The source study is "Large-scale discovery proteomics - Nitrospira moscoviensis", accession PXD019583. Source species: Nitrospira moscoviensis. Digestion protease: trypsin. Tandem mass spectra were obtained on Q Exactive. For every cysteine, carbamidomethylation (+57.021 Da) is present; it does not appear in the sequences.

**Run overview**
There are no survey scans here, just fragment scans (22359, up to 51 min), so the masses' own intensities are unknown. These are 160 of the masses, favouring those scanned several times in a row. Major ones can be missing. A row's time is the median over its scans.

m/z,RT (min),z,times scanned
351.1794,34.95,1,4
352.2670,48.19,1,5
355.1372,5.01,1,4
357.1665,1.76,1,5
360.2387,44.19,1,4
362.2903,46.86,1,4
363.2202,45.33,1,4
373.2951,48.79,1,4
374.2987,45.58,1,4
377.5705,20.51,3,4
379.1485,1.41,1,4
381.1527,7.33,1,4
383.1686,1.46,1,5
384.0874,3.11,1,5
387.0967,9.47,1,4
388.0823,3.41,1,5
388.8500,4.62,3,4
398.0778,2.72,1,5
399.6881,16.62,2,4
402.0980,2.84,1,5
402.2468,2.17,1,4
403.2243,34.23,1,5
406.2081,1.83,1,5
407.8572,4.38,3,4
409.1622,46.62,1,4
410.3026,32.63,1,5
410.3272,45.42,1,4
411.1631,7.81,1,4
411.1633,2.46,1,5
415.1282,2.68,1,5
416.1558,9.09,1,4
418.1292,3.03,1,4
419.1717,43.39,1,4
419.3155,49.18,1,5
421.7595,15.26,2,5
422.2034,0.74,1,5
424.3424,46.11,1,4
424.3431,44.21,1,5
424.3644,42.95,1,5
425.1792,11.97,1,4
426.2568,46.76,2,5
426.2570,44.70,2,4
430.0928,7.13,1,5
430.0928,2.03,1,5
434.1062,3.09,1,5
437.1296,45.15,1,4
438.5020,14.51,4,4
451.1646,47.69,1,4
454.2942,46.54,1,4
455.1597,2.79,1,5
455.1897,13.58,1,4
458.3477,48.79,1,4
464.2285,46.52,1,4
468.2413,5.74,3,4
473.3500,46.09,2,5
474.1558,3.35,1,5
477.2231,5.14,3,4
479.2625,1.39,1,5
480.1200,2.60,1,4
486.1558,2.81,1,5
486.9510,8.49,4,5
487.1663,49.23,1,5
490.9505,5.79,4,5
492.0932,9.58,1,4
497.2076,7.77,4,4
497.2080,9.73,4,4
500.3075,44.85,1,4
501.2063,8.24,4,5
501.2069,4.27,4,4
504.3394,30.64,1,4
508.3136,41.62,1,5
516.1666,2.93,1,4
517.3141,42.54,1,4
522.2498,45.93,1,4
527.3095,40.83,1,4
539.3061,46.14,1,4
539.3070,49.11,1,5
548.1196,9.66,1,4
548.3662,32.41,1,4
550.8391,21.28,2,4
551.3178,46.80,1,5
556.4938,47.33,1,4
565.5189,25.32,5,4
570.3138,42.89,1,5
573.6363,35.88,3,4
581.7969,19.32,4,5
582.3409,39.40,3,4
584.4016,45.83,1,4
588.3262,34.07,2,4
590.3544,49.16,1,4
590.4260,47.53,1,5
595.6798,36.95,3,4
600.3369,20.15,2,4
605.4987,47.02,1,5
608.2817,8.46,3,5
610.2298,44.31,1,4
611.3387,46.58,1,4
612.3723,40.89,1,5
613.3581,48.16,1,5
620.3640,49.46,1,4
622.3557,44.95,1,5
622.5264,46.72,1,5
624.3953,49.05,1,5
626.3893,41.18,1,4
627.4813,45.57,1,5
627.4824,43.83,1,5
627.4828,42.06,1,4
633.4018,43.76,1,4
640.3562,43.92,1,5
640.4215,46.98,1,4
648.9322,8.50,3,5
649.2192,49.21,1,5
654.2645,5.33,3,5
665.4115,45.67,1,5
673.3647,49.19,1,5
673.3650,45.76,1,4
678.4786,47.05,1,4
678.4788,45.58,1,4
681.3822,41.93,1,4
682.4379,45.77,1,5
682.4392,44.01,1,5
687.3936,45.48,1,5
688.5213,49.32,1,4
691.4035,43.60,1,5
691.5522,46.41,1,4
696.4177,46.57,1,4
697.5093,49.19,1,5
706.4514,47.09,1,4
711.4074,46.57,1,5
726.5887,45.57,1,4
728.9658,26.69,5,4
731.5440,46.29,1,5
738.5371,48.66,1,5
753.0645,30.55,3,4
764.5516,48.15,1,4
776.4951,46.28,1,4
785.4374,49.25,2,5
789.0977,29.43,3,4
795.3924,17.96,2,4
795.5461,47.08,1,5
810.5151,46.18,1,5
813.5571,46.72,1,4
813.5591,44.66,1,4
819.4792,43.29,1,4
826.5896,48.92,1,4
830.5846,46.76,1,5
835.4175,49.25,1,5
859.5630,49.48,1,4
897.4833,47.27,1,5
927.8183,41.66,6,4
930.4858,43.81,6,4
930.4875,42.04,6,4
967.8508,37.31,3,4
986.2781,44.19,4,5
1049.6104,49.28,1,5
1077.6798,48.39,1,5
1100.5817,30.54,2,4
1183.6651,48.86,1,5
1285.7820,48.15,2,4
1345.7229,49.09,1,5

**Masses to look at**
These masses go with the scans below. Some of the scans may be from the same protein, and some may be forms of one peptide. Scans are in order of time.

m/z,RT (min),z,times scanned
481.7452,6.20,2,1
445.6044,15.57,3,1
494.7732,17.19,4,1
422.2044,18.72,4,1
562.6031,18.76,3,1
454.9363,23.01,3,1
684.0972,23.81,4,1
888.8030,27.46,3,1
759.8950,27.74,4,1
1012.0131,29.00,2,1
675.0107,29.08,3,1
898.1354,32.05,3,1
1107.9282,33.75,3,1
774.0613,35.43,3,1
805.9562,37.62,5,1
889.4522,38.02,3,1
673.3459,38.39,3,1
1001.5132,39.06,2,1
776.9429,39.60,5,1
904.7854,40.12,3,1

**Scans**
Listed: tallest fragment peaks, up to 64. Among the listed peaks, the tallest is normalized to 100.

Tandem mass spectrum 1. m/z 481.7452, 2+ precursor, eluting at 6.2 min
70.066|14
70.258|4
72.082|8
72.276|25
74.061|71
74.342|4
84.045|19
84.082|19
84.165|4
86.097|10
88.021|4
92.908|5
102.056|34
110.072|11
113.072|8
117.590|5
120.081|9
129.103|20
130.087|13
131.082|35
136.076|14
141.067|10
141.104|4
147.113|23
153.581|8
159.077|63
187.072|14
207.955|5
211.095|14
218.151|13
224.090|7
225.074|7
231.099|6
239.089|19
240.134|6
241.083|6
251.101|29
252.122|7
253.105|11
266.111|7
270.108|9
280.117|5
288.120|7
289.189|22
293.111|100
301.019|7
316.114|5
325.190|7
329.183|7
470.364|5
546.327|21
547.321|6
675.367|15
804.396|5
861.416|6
Best match: TGEEGSIAAK [near certain]
Annotation:
| m/z | ion |
|---|---|
| 147.113 | y1 |
| 218.151 | y2 |
| 289.189 | y3 |
| 546.327 | y6 |
| 675.367 | y7 |
| 159.077 | b2 |
| 288.120 | b3 |
| 129.103 | y1-H2O |
| 130.087 | y1-NH3 |
| 329.183 | y7-H2O++ |
| 141.067 | b2-H2O |
| 270.108 | b3-H2O |
| 74.061 | a1 |
| 131.082 | a2 |
| 187.072 | GE internal |
| 316.114 | GEE internal |
| 84.045 | Imm-E-H2O |
| 84.082 | Imm-K-NH3 |
| 86.097 | Imm-L/I |
| 102.056 | Imm-E |

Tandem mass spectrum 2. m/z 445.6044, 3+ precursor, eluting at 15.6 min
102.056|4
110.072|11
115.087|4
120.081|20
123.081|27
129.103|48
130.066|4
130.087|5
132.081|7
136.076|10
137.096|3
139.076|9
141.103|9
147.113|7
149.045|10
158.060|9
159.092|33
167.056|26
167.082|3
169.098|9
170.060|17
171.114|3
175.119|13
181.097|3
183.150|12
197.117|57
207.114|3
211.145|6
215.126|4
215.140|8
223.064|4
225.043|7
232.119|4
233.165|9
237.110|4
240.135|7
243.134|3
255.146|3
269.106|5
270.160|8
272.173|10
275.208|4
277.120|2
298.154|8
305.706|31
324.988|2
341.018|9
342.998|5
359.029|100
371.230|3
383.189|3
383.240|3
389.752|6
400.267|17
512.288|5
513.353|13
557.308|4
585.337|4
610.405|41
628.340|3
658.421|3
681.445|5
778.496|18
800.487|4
Best match: WKELPAPIKPR [near certain]
Annotation:
| m/z | ion |
|---|---|
| 175.119 | y1 |
| 272.173 | y2 |
| 400.267 | y3 |
| 513.353 | y4 |
| 610.405 | y5 |
| 305.706 | y5++ |
| 681.445 | y6 |
| 778.496 | y7 |
| 389.752 | y7++ |
| 557.308 | b4 |
| 255.146 | y2-NH3 |
| 383.240 | y3-NH3 |
| 298.154 | b2-NH3 |
| 371.230 | KEL internal |
| 102.056 | Imm-E |
| 159.092 | Imm-W |

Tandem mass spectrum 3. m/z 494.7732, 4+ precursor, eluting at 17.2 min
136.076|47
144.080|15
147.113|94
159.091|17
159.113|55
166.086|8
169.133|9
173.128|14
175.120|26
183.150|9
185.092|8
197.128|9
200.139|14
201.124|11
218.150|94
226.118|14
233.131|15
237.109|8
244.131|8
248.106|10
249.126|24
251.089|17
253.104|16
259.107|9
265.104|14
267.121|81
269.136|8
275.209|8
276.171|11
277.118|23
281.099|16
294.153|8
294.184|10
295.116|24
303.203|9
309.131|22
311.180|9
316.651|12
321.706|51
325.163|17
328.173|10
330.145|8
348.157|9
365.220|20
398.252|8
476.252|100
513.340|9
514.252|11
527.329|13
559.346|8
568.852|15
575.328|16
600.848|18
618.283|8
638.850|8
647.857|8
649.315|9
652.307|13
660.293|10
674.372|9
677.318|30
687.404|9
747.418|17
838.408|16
Best match: NGRWYVM[Oxidation]IQRPLGNKK [near certain]
Annotation:
| m/z | ion |
|---|---|
| 147.113 | y1 |
| 275.209 | y2 |
| 527.329 | y9++ |
| 600.848 | y10++ |
| 328.173 | b3 |
| 514.252 | b4 |
| 677.318 | b5 |
| 398.252 | y7-NH3++ |
| 568.852 | y10-CH4SO++ |
| 660.293 | b5-NH3 |
| 136.076 | Imm-Y |
| 159.091 | Imm-W |

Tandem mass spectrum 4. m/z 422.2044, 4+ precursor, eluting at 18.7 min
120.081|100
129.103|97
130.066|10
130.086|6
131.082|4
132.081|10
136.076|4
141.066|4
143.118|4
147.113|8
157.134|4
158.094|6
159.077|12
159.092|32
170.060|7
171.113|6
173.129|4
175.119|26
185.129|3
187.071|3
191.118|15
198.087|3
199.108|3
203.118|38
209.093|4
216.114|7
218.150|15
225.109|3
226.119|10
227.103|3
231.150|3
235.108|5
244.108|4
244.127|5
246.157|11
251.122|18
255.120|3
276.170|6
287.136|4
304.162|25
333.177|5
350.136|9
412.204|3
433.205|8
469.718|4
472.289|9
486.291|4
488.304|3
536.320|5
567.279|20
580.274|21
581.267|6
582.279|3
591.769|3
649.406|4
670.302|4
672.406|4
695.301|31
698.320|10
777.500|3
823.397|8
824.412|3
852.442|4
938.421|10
Best match: AFKGTGWDKDFEER [near certain]
Annotation:
| m/z | ion |
|---|---|
| 175.119 | y1 |
| 304.162 | y2 |
| 433.205 | y3 |
| 580.274 | y4 |
| 695.301 | y5 |
| 823.397 | y6 |
| 412.204 | y6++ |
| 938.421 | y7 |
| 469.718 | y7++ |
| 670.302 | y11++ |
| 158.094 | y1-NH3 |
| 287.136 | y2-NH3 |
| 191.118 | a2 |
| 131.082 | GT-CO internal |
| 141.066 | GT-H2O internal |
| 159.077 | GT internal |
| 216.114 | GW-CO internal |
| 244.108 | GW internal |
| 276.170 | FK internal |
| 120.081 | Imm-F |
| 159.092 | Imm-W |

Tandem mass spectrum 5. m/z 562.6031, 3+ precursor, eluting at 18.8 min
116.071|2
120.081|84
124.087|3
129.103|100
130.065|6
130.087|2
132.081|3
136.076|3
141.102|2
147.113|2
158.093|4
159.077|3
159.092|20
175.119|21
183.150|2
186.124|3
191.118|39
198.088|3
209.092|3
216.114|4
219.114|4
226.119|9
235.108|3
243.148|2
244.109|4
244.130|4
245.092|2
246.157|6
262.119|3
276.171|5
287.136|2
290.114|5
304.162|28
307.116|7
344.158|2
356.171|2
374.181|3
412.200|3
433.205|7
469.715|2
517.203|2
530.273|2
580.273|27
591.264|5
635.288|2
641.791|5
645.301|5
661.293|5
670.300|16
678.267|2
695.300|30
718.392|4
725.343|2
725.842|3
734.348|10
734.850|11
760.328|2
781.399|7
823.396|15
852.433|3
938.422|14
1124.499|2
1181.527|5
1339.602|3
Same neutral mass as scan 4, at another charge and at about the same time. The peaks in common include that scan's y3, y4, y5, y6, y6++, y7, y7++ and y11++.
Best match: AFKGTGWDKDFEER [near certain]
Annotation:
| m/z | ion |
|---|---|
| 175.119 | y1 |
| 304.162 | y2 |
| 433.205 | y3 |
| 580.273 | y4 |
| 695.300 | y5 |
| 823.396 | y6 |
| 412.200 | y6++ |
| 938.422 | y7 |
| 469.715 | y7++ |
| 1124.499 | y8 |
| 1181.527 | y9 |
| 591.264 | y9++ |
| 641.791 | y10++ |
| 1339.602 | y11 |
| 670.300 | y11++ |
| 734.348 | y12++ |
| 219.114 | b2 |
| 158.093 | y1-NH3 |
| 287.136 | y2-NH3 |
| 678.267 | y5-NH3 |
| 661.293 | y11-H2O++ |
| 725.343 | y12-H2O++ |
| 725.842 | y12-NH3++ |
| 191.118 | a2 |
| 159.077 | GT internal |
| 186.124 | KG internal |
| 216.114 | GW-CO internal |
| 244.109 | GW internal |
| 244.130 | DK internal |
| 276.171 | FK internal |
| 120.081 | Imm-F |
| 159.092 | Imm-W |
| 734.850 | y12++ isotope |

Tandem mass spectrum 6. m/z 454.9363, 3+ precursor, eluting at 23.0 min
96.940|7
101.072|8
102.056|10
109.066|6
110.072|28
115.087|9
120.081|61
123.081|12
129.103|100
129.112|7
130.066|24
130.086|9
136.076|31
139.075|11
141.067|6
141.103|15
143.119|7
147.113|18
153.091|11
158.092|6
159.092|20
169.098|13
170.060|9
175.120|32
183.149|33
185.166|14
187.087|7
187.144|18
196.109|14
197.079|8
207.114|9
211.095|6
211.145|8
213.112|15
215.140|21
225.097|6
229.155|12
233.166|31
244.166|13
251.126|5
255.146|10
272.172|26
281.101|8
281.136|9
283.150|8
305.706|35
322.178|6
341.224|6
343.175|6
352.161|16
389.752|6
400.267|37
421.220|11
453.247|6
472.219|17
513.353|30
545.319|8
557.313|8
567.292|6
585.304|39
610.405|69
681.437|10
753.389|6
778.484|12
Against scan 2, this peptide measures about 28.00 Da heavier. The peaks in common include scan 2's y2, y3, y4, y5, y5++, y6, y7 and y7++. Shifted by that mass: scan 2's b4 to 585.304.
Best match: [Formyl]-WKELPAPIKPR [very likely]
Annotation:
| m/z | ion |
|---|---|
| 175.120 | y1 |
| 272.172 | y2 |
| 400.267 | y3 |
| 513.353 | y4 |
| 610.405 | y5 |
| 305.706 | y5++ |
| 681.437 | y6 |
| 341.224 | y6++ |
| 778.484 | y7 |
| 389.752 | y7++ |
| 343.175 | b2 |
| 472.219 | b3 |
| 585.304 | b4 |
| 753.389 | b6 |
| 158.092 | y1-NH3 |
| 255.146 | y2-NH3 |
| 567.292 | b4-H2O |
| 187.087 | a1 |
| 557.313 | a4 |
| 102.056 | Imm-E |
| 159.092 | Imm-W |

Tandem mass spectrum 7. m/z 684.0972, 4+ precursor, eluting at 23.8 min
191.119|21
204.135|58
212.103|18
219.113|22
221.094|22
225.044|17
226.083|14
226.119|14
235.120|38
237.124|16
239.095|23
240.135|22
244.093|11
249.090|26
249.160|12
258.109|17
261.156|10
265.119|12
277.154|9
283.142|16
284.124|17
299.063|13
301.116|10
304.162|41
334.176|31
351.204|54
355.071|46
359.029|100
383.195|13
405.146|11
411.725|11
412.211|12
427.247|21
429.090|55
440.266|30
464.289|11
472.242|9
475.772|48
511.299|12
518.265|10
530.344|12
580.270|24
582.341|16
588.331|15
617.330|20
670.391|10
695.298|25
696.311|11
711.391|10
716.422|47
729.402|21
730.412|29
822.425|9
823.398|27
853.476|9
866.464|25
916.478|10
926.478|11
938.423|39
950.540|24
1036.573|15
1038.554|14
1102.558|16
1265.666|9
Best match: not identified

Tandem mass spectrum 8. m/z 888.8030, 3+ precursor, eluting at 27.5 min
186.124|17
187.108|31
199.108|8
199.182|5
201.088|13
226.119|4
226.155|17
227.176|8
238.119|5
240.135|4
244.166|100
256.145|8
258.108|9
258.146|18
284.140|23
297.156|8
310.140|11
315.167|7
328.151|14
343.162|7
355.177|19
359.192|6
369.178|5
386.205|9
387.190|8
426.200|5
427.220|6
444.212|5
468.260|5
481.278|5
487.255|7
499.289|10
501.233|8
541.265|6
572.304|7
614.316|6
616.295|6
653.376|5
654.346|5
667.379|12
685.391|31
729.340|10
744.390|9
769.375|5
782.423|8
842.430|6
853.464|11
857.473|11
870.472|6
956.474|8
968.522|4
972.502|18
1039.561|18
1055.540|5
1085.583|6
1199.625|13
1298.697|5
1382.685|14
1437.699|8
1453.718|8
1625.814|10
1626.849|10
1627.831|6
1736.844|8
Best match: SVAEGKLPWAPTEVNIDIKEQDPK [near certain]
Annotation:
| m/z | ion |
|---|---|
| 244.166 | y2 |
| 359.192 | y3 |
| 487.255 | y4 |
| 616.295 | y5 |
| 744.390 | y6 |
| 857.473 | y7 |
| 972.502 | y8 |
| 1085.583 | y9 |
| 1199.625 | y10 |
| 1298.697 | y11 |
| 187.108 | b2 |
| 258.146 | b3 |
| 387.190 | b4 |
| 444.212 | b5 |
| 572.304 | b6 |
| 685.391 | b7 |
| 968.522 | b9 |
| 1039.561 | b10 |
| 226.155 | y2-H2O |
| 240.135 | b3-H2O |
| 369.178 | b4-H2O |
| 426.200 | b5-H2O |
| 667.379 | b7-H2O |
| 186.124 | GK internal |
| 199.108 | PT internal |
| 201.088 | AE internal |
| 256.145 | PW-CO internal |
| 258.108 | EQ internal |
| 284.140 | PW internal |
| 297.156 | EGK-H2O internal |
| 310.140 | PTE-H2O internal |
| 315.167 | EGK internal |
| 328.151 | PTE internal |
| 343.162 | EVN internal |
| 355.177 | PWA internal |
| 386.205 | KEQ internal |
| 427.220 | PTEV internal |
| 468.260 | LPWA internal |
| 499.289 | IKEQ internal |
| 501.233 | KEQD internal |
| 541.265 | PTEVN internal |
| 654.346 | PTEVNI internal |

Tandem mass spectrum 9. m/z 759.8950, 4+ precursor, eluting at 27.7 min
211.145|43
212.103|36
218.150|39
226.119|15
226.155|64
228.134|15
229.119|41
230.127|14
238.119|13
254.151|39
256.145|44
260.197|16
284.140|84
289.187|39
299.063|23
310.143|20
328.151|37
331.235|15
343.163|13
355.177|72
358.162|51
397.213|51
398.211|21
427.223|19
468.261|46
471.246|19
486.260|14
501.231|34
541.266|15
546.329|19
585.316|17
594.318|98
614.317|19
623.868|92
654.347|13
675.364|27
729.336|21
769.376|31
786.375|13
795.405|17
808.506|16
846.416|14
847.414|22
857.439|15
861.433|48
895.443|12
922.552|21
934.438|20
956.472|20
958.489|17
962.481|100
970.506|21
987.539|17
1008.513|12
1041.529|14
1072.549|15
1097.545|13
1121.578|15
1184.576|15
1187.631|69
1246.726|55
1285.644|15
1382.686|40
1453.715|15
Against scan 1, this peptide measures about 2074.08 Da heavier. Recurring here: scan 1's y2, y3, y6 and y7.
Best match: LPWAPTEVNIDIKEQDPKTGEEGSIAAK [very likely]
Annotation:
| m/z | ion |
|---|---|
| 218.150 | y2 |
| 289.187 | y3 |
| 546.329 | y6 |
| 675.364 | y7 |
| 861.433 | y9 |
| 962.481 | y10 |
| 1187.631 | y12 |
| 594.318 | y12++ |
| 958.489 | y18++ |
| 211.145 | b2 |
| 468.261 | b4 |
| 795.405 | b7 |
| 1008.513 | b9 |
| 585.316 | y12-H2O++ |
| 1453.715 | y27-NH3++ |
| 310.143 | PTE-H2O internal |
| 328.151 | PTE internal |
| 343.163 | EVN internal |
| 355.177 | PWA internal |
| 427.223 | PTEV internal |
| 486.260 | DIKE internal |
| 501.231 | KEQD internal |
| 541.266 | PTEVN internal |
| 654.347 | PTEVNI internal |

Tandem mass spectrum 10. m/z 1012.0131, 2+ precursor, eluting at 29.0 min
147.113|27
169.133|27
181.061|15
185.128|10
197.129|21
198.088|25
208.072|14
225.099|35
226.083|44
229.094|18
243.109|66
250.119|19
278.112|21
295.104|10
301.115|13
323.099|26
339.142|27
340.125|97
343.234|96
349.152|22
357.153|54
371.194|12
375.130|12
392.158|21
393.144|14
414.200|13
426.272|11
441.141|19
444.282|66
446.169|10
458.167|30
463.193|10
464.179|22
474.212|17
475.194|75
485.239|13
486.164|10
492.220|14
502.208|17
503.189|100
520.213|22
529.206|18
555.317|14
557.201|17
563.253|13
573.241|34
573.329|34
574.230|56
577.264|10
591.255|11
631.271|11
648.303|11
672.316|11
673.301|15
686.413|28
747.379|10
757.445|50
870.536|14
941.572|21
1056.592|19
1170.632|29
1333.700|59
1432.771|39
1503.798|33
Best match: QNNYAVYNDAIAIETPVK [near certain]
Annotation:
| m/z | ion |
|---|---|
| 147.113 | y1 |
| 343.234 | y3 |
| 444.282 | y4 |
| 573.329 | y5 |
| 686.413 | y6 |
| 757.445 | y7 |
| 870.536 | y8 |
| 941.572 | y9 |
| 1056.592 | y10 |
| 1170.632 | y11 |
| 1333.700 | y12 |
| 1432.771 | y13 |
| 1503.798 | y14 |
| 243.109 | b2 |
| 357.153 | b3 |
| 520.213 | b4 |
| 591.255 | b5 |
| 426.272 | y4-H2O |
| 555.317 | y5-H2O |
| 225.099 | b2-H2O |
| 226.083 | b2-NH3 |
| 339.142 | b3-H2O |
| 340.125 | b3-NH3 |
| 502.208 | b4-H2O |
| 503.189 | b4-NH3 |
| 573.241 | b5-H2O |
| 574.230 | b5-NH3 |
| 672.316 | b6-H2O |
| 673.301 | b6-NH3 |
| 492.220 | a4 |
| 169.133 | PV-CO internal |
| 185.128 | AI internal |
| 197.129 | PV internal |
| 229.094 | NN internal |
| 250.119 | NY-CO internal |
| 278.112 | NY internal |
| 301.115 | NDA internal |
| 349.152 | NYA internal |
| 371.194 | DAIA internal |
| 392.158 | NNY internal |
| 393.144 | YND internal |
| 414.200 | NDAI internal |
| 463.193 | NNYA internal |
| 464.179 | YNDA internal |

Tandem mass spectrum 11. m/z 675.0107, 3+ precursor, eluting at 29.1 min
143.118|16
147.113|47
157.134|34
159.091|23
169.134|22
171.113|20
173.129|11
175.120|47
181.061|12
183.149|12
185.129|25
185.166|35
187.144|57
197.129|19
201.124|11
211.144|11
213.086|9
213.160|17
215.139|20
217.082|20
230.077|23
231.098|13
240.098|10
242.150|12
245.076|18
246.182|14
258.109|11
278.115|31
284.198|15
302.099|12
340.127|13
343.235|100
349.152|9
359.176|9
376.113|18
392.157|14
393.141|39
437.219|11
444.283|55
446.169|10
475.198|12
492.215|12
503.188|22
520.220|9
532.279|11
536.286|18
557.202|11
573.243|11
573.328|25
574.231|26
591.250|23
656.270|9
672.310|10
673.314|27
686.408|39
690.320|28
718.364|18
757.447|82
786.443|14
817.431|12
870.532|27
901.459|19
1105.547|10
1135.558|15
The same neutral mass as scan 10, at another charge and at about the same time. The peaks in common include scan 10's b5, y1, y3, y4, y5, y6, y7 and y8.
Best match: QNNYAVYNDAIAIETPVK [near certain]
Annotation:
| m/z | ion |
|---|---|
| 147.113 | y1 |
| 246.182 | y2 |
| 343.235 | y3 |
| 444.283 | y4 |
| 573.328 | y5 |
| 686.408 | y6 |
| 757.447 | y7 |
| 870.532 | y8 |
| 520.220 | b4 |
| 591.250 | b5 |
| 690.320 | b6 |
| 340.127 | b3-NH3 |
| 503.188 | b4-NH3 |
| 573.243 | b5-H2O |
| 574.231 | b5-NH3 |
| 672.310 | b6-H2O |
| 349.152 | NYA internal |
| 392.157 | NNY internal |
| 393.141 | YND internal |

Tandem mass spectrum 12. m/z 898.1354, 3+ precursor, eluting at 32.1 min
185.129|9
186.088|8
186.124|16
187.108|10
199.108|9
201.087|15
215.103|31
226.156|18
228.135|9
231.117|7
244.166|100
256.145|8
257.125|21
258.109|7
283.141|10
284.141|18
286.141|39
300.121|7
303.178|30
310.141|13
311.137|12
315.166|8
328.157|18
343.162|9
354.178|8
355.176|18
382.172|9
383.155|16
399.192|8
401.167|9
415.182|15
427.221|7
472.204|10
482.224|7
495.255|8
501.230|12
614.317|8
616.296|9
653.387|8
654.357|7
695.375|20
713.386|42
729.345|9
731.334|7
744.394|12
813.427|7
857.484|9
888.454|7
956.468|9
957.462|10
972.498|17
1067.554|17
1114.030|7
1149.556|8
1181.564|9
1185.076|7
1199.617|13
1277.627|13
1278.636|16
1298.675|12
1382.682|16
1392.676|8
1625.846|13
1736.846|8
Relative to scan 8, this peptide measures about 28.00 Da heavier. Shared peaks include scan 8's y2, y5, y6, y7, y8 and y10. Moved by the same mass: scan 8's b2 to 215.103, b3 to 286.141, b4 to 415.182, b5 to 472.204, b7 to 713.386.
Best match: [Formyl]-SVAEGKLPWAPTEVNIDIKEQDPK [very likely]
Annotation:
| m/z | ion |
|---|---|
| 244.166 | y2 |
| 616.296 | y5 |
| 744.394 | y6 |
| 857.484 | y7 |
| 972.498 | y8 |
| 1199.617 | y10 |
| 1625.846 | y14 |
| 813.427 | y14++ |
| 215.103 | b2 |
| 286.141 | b3 |
| 415.182 | b4 |
| 472.204 | b5 |
| 713.386 | b7 |
| 1067.554 | b10 |
| 226.156 | y2-H2O |
| 695.375 | b7-H2O |
| 187.108 | a2 |
| 186.124 | GK internal |
| 199.108 | PT internal |
| 201.087 | AE internal |
| 228.135 | NI internal |
| 256.145 | PW-CO internal |
| 258.109 | EQ internal |
| 284.141 | PW internal |
| 315.166 | EGK internal |
| 343.162 | EVN internal |
| 355.176 | PWA internal |
| 399.192 | APTE internal |
| 427.221 | PTEV internal |
| 501.230 | KEQD internal |

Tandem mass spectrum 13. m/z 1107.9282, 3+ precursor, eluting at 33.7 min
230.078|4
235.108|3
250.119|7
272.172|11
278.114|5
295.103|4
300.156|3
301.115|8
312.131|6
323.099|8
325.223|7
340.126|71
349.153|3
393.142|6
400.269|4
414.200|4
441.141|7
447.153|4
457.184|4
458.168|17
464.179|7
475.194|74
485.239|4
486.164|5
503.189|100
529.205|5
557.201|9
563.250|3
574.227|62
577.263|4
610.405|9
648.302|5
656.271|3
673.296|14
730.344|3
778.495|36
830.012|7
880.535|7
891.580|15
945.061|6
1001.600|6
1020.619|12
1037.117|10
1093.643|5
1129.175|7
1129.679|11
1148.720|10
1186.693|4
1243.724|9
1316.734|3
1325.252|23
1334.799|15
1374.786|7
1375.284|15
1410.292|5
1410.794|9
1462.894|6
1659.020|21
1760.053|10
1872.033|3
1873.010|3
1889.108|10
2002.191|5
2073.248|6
Against scan 2, this peptide measures about 1986.97 Da heavier. Recurring here: scan 2's y2, y3, y5 and y7.
Best match: [Gln->pyro-Glu]-QNNYAVYNDAIAIETPVKWKELPAPIKPR [near certain]
Annotation:
| m/z | ion |
|---|---|
| 272.172 | y2 |
| 400.269 | y3 |
| 610.405 | y5 |
| 778.495 | y7 |
| 891.580 | y8 |
| 1020.619 | y9 |
| 1148.720 | y10 |
| 1334.799 | y11 |
| 1462.894 | y12 |
| 1659.020 | y14 |
| 830.012 | y14++ |
| 1760.053 | y15 |
| 880.535 | y15++ |
| 1889.108 | y16 |
| 945.061 | y16++ |
| 2002.191 | y17 |
| 1001.600 | y17++ |
| 1037.117 | y18++ |
| 1129.175 | y20++ |
| 1186.693 | y21++ |
| 1243.724 | y22++ |
| 1325.252 | y23++ |
| 1374.786 | y24++ |
| 1410.292 | y25++ |
| 340.126 | b3 |
| 503.189 | b4 |
| 574.227 | b5 |
| 673.296 | b6 |
| 1316.734 | y23-NH3++ |
| 323.099 | b3-NH3 |
| 486.164 | b4-NH3 |
| 557.201 | b5-NH3 |
| 656.271 | b6-NH3 |
| 312.131 | a3 |
| 475.194 | a4 |
| 230.078 | ND internal |
| 235.108 | YA internal |
| 250.119 | NY-CO internal |
| 278.114 | NY internal |
| 300.156 | DAI internal |
| 301.115 | NDA internal |
| 325.223 | PVK internal |
| 349.153 | NYA internal |
| 393.142 | YND internal |
| 414.200 | NDAI internal |
| 464.179 | YNDA internal |
| 1129.679 | y20++ isotope |
| 1375.284 | y24++ isotope |
| 1410.794 | y25++ isotope |

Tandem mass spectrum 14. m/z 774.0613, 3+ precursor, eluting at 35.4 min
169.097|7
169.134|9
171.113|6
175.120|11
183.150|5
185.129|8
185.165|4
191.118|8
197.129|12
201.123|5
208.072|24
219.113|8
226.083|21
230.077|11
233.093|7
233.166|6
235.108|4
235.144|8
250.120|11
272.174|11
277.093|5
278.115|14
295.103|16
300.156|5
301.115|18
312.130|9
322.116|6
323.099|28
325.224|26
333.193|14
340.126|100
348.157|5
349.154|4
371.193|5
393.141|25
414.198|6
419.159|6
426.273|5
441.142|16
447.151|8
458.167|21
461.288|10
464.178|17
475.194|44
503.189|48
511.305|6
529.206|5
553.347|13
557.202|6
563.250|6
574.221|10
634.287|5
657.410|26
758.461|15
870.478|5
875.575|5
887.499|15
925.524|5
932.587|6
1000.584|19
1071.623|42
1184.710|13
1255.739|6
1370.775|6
Against scan 13, this peptide measures about 1001.60 Da lighter. Recurring here: that scan's b3, b4 and b5. Shifted by that mass: scan 13's y11 to 333.193 (y2 here), y12 to 461.288 (y3 here), y14 to 657.410 (y5 here), y15 to 758.461 (y6 here), y16 to 887.499 (y7 here).
Best match: [Gln->pyro-Glu]-QNNYAVYNDAIAIETPVKWK [near certain]
Annotation:
| m/z | ion |
|---|---|
| 333.193 | y2 |
| 461.288 | y3 |
| 657.410 | y5 |
| 758.461 | y6 |
| 887.499 | y7 |
| 1000.584 | y8 |
| 1071.623 | y9 |
| 1184.710 | y10 |
| 1255.739 | y11 |
| 1370.775 | y12 |
| 226.083 | b2 |
| 340.126 | b3 |
| 503.189 | b4 |
| 574.221 | b5 |
| 870.478 | y7-NH3 |
| 208.072 | b2-H2O |
| 322.116 | b3-H2O |
| 323.099 | b3-NH3 |
| 557.202 | b5-NH3 |
| 312.130 | a3 |
| 475.194 | a4 |
| 169.134 | PV-CO internal |
| 171.113 | AV internal |
| 185.129 | AI internal |
| 197.129 | PV internal |
| 230.077 | ND internal |
| 235.108 | YA internal |
| 250.120 | NY-CO internal |
| 278.115 | NY internal |
| 300.156 | DAI internal |
| 301.115 | NDA internal |
| 325.224 | PVK internal |
| 349.154 | NYA internal |
| 371.193 | DAIA internal |
| 393.141 | YND internal |
| 414.198 | NDAI internal |
| 426.273 | TPVK internal |
| 464.178 | YNDA internal |
| 511.305 | PVKW internal |

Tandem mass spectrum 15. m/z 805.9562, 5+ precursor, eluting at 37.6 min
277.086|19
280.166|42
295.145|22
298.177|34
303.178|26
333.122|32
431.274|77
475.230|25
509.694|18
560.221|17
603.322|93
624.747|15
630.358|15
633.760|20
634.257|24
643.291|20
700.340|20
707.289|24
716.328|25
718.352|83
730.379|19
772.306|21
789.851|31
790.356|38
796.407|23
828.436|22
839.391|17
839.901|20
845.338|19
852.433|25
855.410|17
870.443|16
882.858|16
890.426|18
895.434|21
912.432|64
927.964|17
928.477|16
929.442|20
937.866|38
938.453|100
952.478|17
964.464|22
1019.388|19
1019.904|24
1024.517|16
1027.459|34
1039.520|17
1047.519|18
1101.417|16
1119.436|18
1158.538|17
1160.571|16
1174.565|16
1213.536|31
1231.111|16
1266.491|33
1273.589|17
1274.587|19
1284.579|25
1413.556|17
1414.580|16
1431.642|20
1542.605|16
Best match: KDHDYDEDTFFEM[Oxidation]GQYIPTVFFAWDGHN[Deamidated]GDAGRK [near certain]
Annotation:
| m/z | ion |
|---|---|
| 431.274 | y4 |
| 603.322 | y6 |
| 718.352 | y7 |
| 855.410 | y8 |
| 912.432 | y9 |
| 1027.459 | y10 |
| 1213.536 | y11 |
| 1284.579 | y12 |
| 1431.642 | y13 |
| 716.328 | y13++ |
| 789.851 | y14++ |
| 839.391 | y15++ |
| 938.453 | y17++ |
| 509.694 | b8++ |
| 1119.436 | b9 |
| 560.221 | b9++ |
| 1266.491 | b10 |
| 633.760 | b10++ |
| 1413.556 | b11 |
| 707.289 | b11++ |
| 1542.605 | b12 |
| 845.338 | b13++ |
| 937.866 | b15++ |
| 1019.388 | b16++ |
| 700.340 | y7-H2O |
| 929.442 | y17-H2O++ |
| 1101.417 | b9-H2O |
| 624.747 | b10-H2O++ |
| 277.086 | EM[Oxidation] internal |
| 280.166 | PTV-H2O internal |
| 295.145 | FF internal |
| 298.177 | PTV internal |
| 333.122 | M[Oxidation]GQ internal |
| 634.257 | b10++ isotope |
| 790.356 | y14++ isotope |
| 839.901 | y15++ isotope |

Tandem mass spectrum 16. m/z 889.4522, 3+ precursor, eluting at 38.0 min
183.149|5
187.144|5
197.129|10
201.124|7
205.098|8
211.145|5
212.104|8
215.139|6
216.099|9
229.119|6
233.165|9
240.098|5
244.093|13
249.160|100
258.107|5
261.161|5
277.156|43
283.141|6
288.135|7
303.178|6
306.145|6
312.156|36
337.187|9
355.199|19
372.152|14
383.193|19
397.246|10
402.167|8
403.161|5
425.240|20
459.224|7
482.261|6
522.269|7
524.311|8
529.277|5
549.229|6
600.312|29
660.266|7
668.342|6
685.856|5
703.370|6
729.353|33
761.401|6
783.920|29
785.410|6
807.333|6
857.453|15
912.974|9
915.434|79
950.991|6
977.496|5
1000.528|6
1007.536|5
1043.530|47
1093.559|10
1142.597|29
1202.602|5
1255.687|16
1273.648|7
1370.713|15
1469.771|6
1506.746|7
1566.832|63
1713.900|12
Best match: YLFGTNEQFPVDIVKWEAD[Dehydrated]GSIR [likely] or YLFGTNEQFPVDIVKWEADGS[Dehydrated]IR [long shot]
Annotation (top candidate):
| m/z | ion |
|---|---|
| 529.277 | y5 |
| 600.312 | y6 |
| 729.353 | y7 |
| 915.434 | y8 |
| 1043.530 | y9 |
| 522.269 | y9++ |
| 1142.597 | y10 |
| 1255.687 | y11 |
| 1370.713 | y12 |
| 685.856 | y12++ |
| 1469.771 | y13 |
| 1566.832 | y14 |
| 783.920 | y14++ |
| 1713.900 | y15 |
| 857.453 | y15++ |
| 1093.559 | y19++ |
| 277.156 | b2 |
| 912.974 | y16-NH3++ |
| 977.496 | y17-NH3++ |
| 249.160 | a2 |
| 197.129 | PV internal |
| 201.124 | SI internal |
| 205.098 | FG internal |
| 216.099 | TN internal |
| 229.119 | DI internal |
| 233.165 | LF-CO internal |
| 240.098 | EQ-H2O internal |
| 244.093 | NE internal |
| 258.107 | EQ internal |
| 261.161 | LF internal |
| 288.135 | FGT-H2O internal |
| 306.145 | FGT internal |
| 312.156 | PVD internal |
| 372.152 | NEQ internal |
| 425.240 | PVDI internal |
| 459.224 | FPVD internal |
| 524.311 | PVDIV internal |

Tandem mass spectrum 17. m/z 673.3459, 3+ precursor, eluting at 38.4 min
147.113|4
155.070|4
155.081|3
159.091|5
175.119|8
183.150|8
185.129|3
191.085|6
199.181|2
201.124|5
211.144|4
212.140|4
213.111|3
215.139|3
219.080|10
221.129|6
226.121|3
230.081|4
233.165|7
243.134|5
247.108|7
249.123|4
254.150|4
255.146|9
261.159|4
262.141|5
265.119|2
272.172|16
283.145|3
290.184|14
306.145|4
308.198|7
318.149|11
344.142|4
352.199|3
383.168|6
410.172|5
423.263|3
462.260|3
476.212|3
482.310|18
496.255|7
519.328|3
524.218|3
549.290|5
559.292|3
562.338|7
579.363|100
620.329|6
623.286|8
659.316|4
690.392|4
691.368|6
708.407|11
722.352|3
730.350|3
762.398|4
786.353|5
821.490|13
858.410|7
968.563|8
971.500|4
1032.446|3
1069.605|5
Best match: M[Oxidation]AVSAFYYTFLEPPIPR [near certain]
Annotation:
| m/z | ion |
|---|---|
| 175.119 | y1 |
| 272.172 | y2 |
| 482.310 | y4 |
| 579.363 | y5 |
| 290.184 | y5++ |
| 708.407 | y6 |
| 821.490 | y7 |
| 968.563 | y8 |
| 1069.605 | y9 |
| 219.080 | b2 |
| 318.149 | b3 |
| 623.286 | b6 |
| 786.353 | b7 |
| 255.146 | y2-NH3 |
| 562.338 | y5-NH3 |
| 690.392 | y6-H2O |
| 155.081 | b2-CH4SO |
| 254.150 | b3-CH4SO |
| 559.292 | b6-CH4SO |
| 722.352 | b7-CH4SO |
| 1032.446 | b9-H2O |
| 191.085 | a2 |
| 183.150 | PI-CO internal |
| 211.144 | PI internal |
| 215.139 | LE-CO internal |
| 221.129 | TF-CO internal |
| 233.165 | FL-CO internal |
| 243.134 | LE internal |
| 247.108 | YT-H2O internal |
| 249.123 | TF internal |
| 261.159 | FL internal |
| 265.119 | YT internal |
| 306.145 | SAF internal |
| 308.198 | PPI internal |

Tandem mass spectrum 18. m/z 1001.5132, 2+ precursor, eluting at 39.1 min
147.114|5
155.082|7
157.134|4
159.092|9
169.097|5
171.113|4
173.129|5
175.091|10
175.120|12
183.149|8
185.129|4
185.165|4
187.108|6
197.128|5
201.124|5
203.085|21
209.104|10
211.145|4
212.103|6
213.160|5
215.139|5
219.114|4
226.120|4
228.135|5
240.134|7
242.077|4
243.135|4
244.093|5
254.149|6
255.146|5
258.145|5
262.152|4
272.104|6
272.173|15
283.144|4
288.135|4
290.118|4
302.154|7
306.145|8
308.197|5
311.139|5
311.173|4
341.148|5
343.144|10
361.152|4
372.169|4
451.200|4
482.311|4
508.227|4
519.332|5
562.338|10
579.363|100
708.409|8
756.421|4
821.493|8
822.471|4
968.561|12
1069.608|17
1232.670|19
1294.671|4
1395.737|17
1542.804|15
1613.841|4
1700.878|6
Relative to scan 17, the neutral mass is about 16.00 Da lighter. The peaks in common include scan 17's y1, y2, y4, y5, y6, y7, y8 and y9.
Best match: MAVSAFYYTFLEPPIPR [near certain]
Annotation:
| m/z | ion |
|---|---|
| 175.120 | y1 |
| 272.173 | y2 |
| 482.311 | y4 |
| 579.363 | y5 |
| 708.409 | y6 |
| 821.493 | y7 |
| 968.561 | y8 |
| 1069.608 | y9 |
| 1232.670 | y10 |
| 1395.737 | y11 |
| 1542.804 | y12 |
| 1613.841 | y13 |
| 1700.878 | y14 |
| 203.085 | b2 |
| 302.154 | b3 |
| 255.146 | y2-NH3 |
| 562.338 | y5-NH3 |
| 175.091 | a2 |
| 169.097 | VS-H2O internal |
| 171.113 | AV internal |
| 183.149 | PI-CO internal |
| 187.108 | VS internal |
| 211.145 | PI internal |
| 215.139 | LE-CO internal |
| 219.114 | AF internal |
| 240.134 | AVS-H2O internal |
| 243.135 | LE internal |
| 258.145 | AVS internal |
| 283.144 | FY-CO internal |
| 288.135 | SAF-H2O internal |
| 306.145 | SAF internal |
| 308.197 | PPI internal |
| 311.139 | FY internal |

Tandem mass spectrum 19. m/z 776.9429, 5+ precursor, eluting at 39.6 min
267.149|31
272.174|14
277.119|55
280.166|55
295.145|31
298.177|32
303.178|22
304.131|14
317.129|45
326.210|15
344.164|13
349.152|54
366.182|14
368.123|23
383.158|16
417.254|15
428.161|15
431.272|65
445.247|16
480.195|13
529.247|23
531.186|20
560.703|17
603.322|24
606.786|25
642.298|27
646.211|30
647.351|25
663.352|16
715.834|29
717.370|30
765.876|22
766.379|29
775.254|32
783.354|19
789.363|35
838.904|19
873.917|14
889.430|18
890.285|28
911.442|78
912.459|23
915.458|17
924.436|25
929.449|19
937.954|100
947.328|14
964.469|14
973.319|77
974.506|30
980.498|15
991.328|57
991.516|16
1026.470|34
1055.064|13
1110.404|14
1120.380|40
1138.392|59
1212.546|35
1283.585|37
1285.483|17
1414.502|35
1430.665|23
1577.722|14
Best match: DHDYDEDTFFEMGQYIPTVFFAWDGHNGDAGRK [near certain]
Annotation:
| m/z | ion |
|---|---|
| 431.272 | y4 |
| 603.322 | y6 |
| 717.370 | y7 |
| 911.442 | y9 |
| 1026.470 | y10 |
| 1212.546 | y11 |
| 606.786 | y11++ |
| 1283.585 | y12 |
| 642.298 | y12++ |
| 1430.665 | y13 |
| 715.834 | y13++ |
| 1577.722 | y14 |
| 789.363 | y14++ |
| 838.904 | y15++ |
| 889.430 | y16++ |
| 937.954 | y17++ |
| 368.123 | b3 |
| 531.186 | b4 |
| 646.211 | b5 |
| 775.254 | b6 |
| 890.285 | b7 |
| 991.328 | b8 |
| 1138.392 | b9 |
| 1285.483 | b10 |
| 1414.502 | b11 |
| 929.449 | y17-NH3++ |
| 973.319 | b8-H2O |
| 1120.380 | b9-H2O |
| 560.703 | b9-H2O++ |
| 1110.404 | a9 |
| 267.149 | FF-CO internal |
| 277.119 | FE internal |
| 280.166 | PTV-H2O internal |
| 295.145 | FF internal |
| 298.177 | PTV internal |
| 317.129 | MGQ internal |
| 349.152 | GQY internal |
| 366.182 | FFA internal |
| 445.247 | PTVF internal |
| 480.195 | MGQY internal |
| 663.352 | PTVFFA internal |

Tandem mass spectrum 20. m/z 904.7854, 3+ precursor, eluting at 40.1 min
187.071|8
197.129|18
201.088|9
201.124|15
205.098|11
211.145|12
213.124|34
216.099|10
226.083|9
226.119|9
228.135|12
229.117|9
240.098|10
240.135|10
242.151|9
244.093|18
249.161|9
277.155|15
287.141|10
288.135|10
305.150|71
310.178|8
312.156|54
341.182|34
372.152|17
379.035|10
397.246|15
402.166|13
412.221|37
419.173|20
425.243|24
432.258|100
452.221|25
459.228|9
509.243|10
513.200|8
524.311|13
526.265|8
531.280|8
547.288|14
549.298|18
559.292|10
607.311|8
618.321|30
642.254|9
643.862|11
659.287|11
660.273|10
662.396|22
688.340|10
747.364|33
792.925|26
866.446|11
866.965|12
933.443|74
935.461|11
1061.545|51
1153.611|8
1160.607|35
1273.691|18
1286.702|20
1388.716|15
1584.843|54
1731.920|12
Best match: [Formyl]-YLFGTNEQFPVDIVKWEADGSIR [very likely]
Annotation:
| m/z | ion |
|---|---|
| 432.258 | y4 |
| 547.288 | y5 |
| 618.321 | y6 |
| 747.364 | y7 |
| 933.443 | y8 |
| 1061.545 | y9 |
| 531.280 | y9++ |
| 1160.607 | y10 |
| 1273.691 | y11 |
| 1388.716 | y12 |
| 1584.843 | y14 |
| 792.925 | y14++ |
| 1731.920 | y15 |
| 305.150 | b2 |
| 452.221 | b3 |
| 509.243 | b4 |
| 287.141 | b2-H2O |
| 277.155 | a2 |
| 187.071 | AD internal |
| 197.129 | PV internal |
| 201.088 | EA internal |
| 201.124 | SI internal |
| 205.098 | FG internal |
| 216.099 | TN internal |
| 226.083 | NE-H2O internal |
| 229.117 | DI internal |
| 244.093 | NE internal |
| 312.156 | PVD internal |
| 372.152 | NEQ internal |
| 402.166 | GTNE internal |
| 425.243 | PVDI internal |
| 459.228 | FPVD internal |
| 524.311 | PVDIV internal |

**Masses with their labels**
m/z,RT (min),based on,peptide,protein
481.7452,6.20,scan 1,TGEEGSIAAK,"Putative Nitrite oxidoreductase, cytochrome c containing membrane subunit (A0A0K2GHE3)"
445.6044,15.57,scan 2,WKELPAPIKPR,"Putative Nitrite oxidoreductase, cytochrome c containing membrane subunit (A0A0K2GHE3)"
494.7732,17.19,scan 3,NGRWYVM[Oxidation]IQRPLGNKK,"Putative Nitrite oxidoreductase, cytochrome c containing membrane subunit (A0A0K2GHE3)"
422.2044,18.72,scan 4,AFKGTGWDKDFEER,"Putative Nitrite oxidoreductase, cytochrome c containing membrane subunit (A0A0K2GHE3)"
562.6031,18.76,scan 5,AFKGTGWDKDFEER,"Putative Nitrite oxidoreductase, cytochrome c containing membrane subunit (A0A0K2GHE3)"
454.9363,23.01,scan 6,[Formyl]-WKELPAPIKPR,"Putative Nitrite oxidoreductase, cytochrome c containing membrane subunit (A0A0K2GHE3)"
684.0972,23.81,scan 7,not assigned,-
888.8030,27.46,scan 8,SVAEGKLPWAPTEVNIDIKEQDPK,"Putative Nitrite oxidoreductase, cytochrome c containing membrane subunit (A0A0K2GHE3)"
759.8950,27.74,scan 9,LPWAPTEVNIDIKEQDPKTGEEGSIAAK,"Putative Nitrite oxidoreductase, cytochrome c containing membrane subunit (A0A0K2GHE3)"
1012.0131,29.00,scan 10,QNNYAVYNDAIAIETPVK,"Putative Nitrite oxidoreductase, cytochrome c containing membrane subunit (A0A0K2GHE3)"
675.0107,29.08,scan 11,QNNYAVYNDAIAIETPVK,"Putative Nitrite oxidoreductase, cytochrome c containing membrane subunit (A0A0K2GHE3)"
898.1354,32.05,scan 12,[Formyl]-SVAEGKLPWAPTEVNIDIKEQDPK,"Putative Nitrite oxidoreductase, cytochrome c containing membrane subunit (A0A0K2GHE3)"
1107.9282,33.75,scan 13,[Gln->pyro-Glu]-QNNYAVYNDAIAIETPVKWKELPAPIKPR,"Putative Nitrite oxidoreductase, cytochrome c containing membrane subunit (A0A0K2GHE3)"
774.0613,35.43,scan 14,[Gln->pyro-Glu]-QNNYAVYNDAIAIETPVKWK,"Putative Nitrite oxidoreductase, cytochrome c containing membrane subunit (A0A0K2GHE3)"
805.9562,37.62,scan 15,KDHDYDEDTFFEM[Oxidation]GQYIPTVFFAWDGHN[Deamidated]GDAGRK,"Putative Nitrite oxidoreductase, cytochrome c containing membrane subunit (A0A0K2GHE3)"
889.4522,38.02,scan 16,YLFGTNEQFPVDIVKWEAD[Dehydrated]GSIR (site uncertain),"Putative Nitrite oxidoreductase, cytochrome c containing membrane subunit (A0A0K2GHE3)"
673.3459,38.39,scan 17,M[Oxidation]AVSAFYYTFLEPPIPR,"Putative Nitrite oxidoreductase, cytochrome c containing membrane subunit (A0A0K2GHE3)"
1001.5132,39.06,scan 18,MAVSAFYYTFLEPPIPR,"Putative Nitrite oxidoreductase, cytochrome c containing membrane subunit (A0A0K2GHE3)"
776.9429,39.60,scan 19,DHDYDEDTFFEMGQYIPTVFFAWDGHNGDAGRK,"Putative Nitrite oxidoreductase, cytochrome c containing membrane subunit (A0A0K2GHE3)"
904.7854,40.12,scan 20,[Formyl]-YLFGTNEQFPVDIVKWEADGSIR,"Putative Nitrite oxidoreductase, cytochrome c containing membrane subunit (A0A0K2GHE3)"

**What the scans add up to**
- Scans 1, 2, 3, 4, 5, 6, 8, 9, 10, 11, 12, 13, 14, 15, 16, 17, 18, 19 and 20: 13 peptides of Putative Nitrite oxidoreductase, cytochrome c containing membrane subunit (NITMOv2_3640, A0A0K2GHE3). These scans cover residues 378-477 and 493-558 of its 591 residues.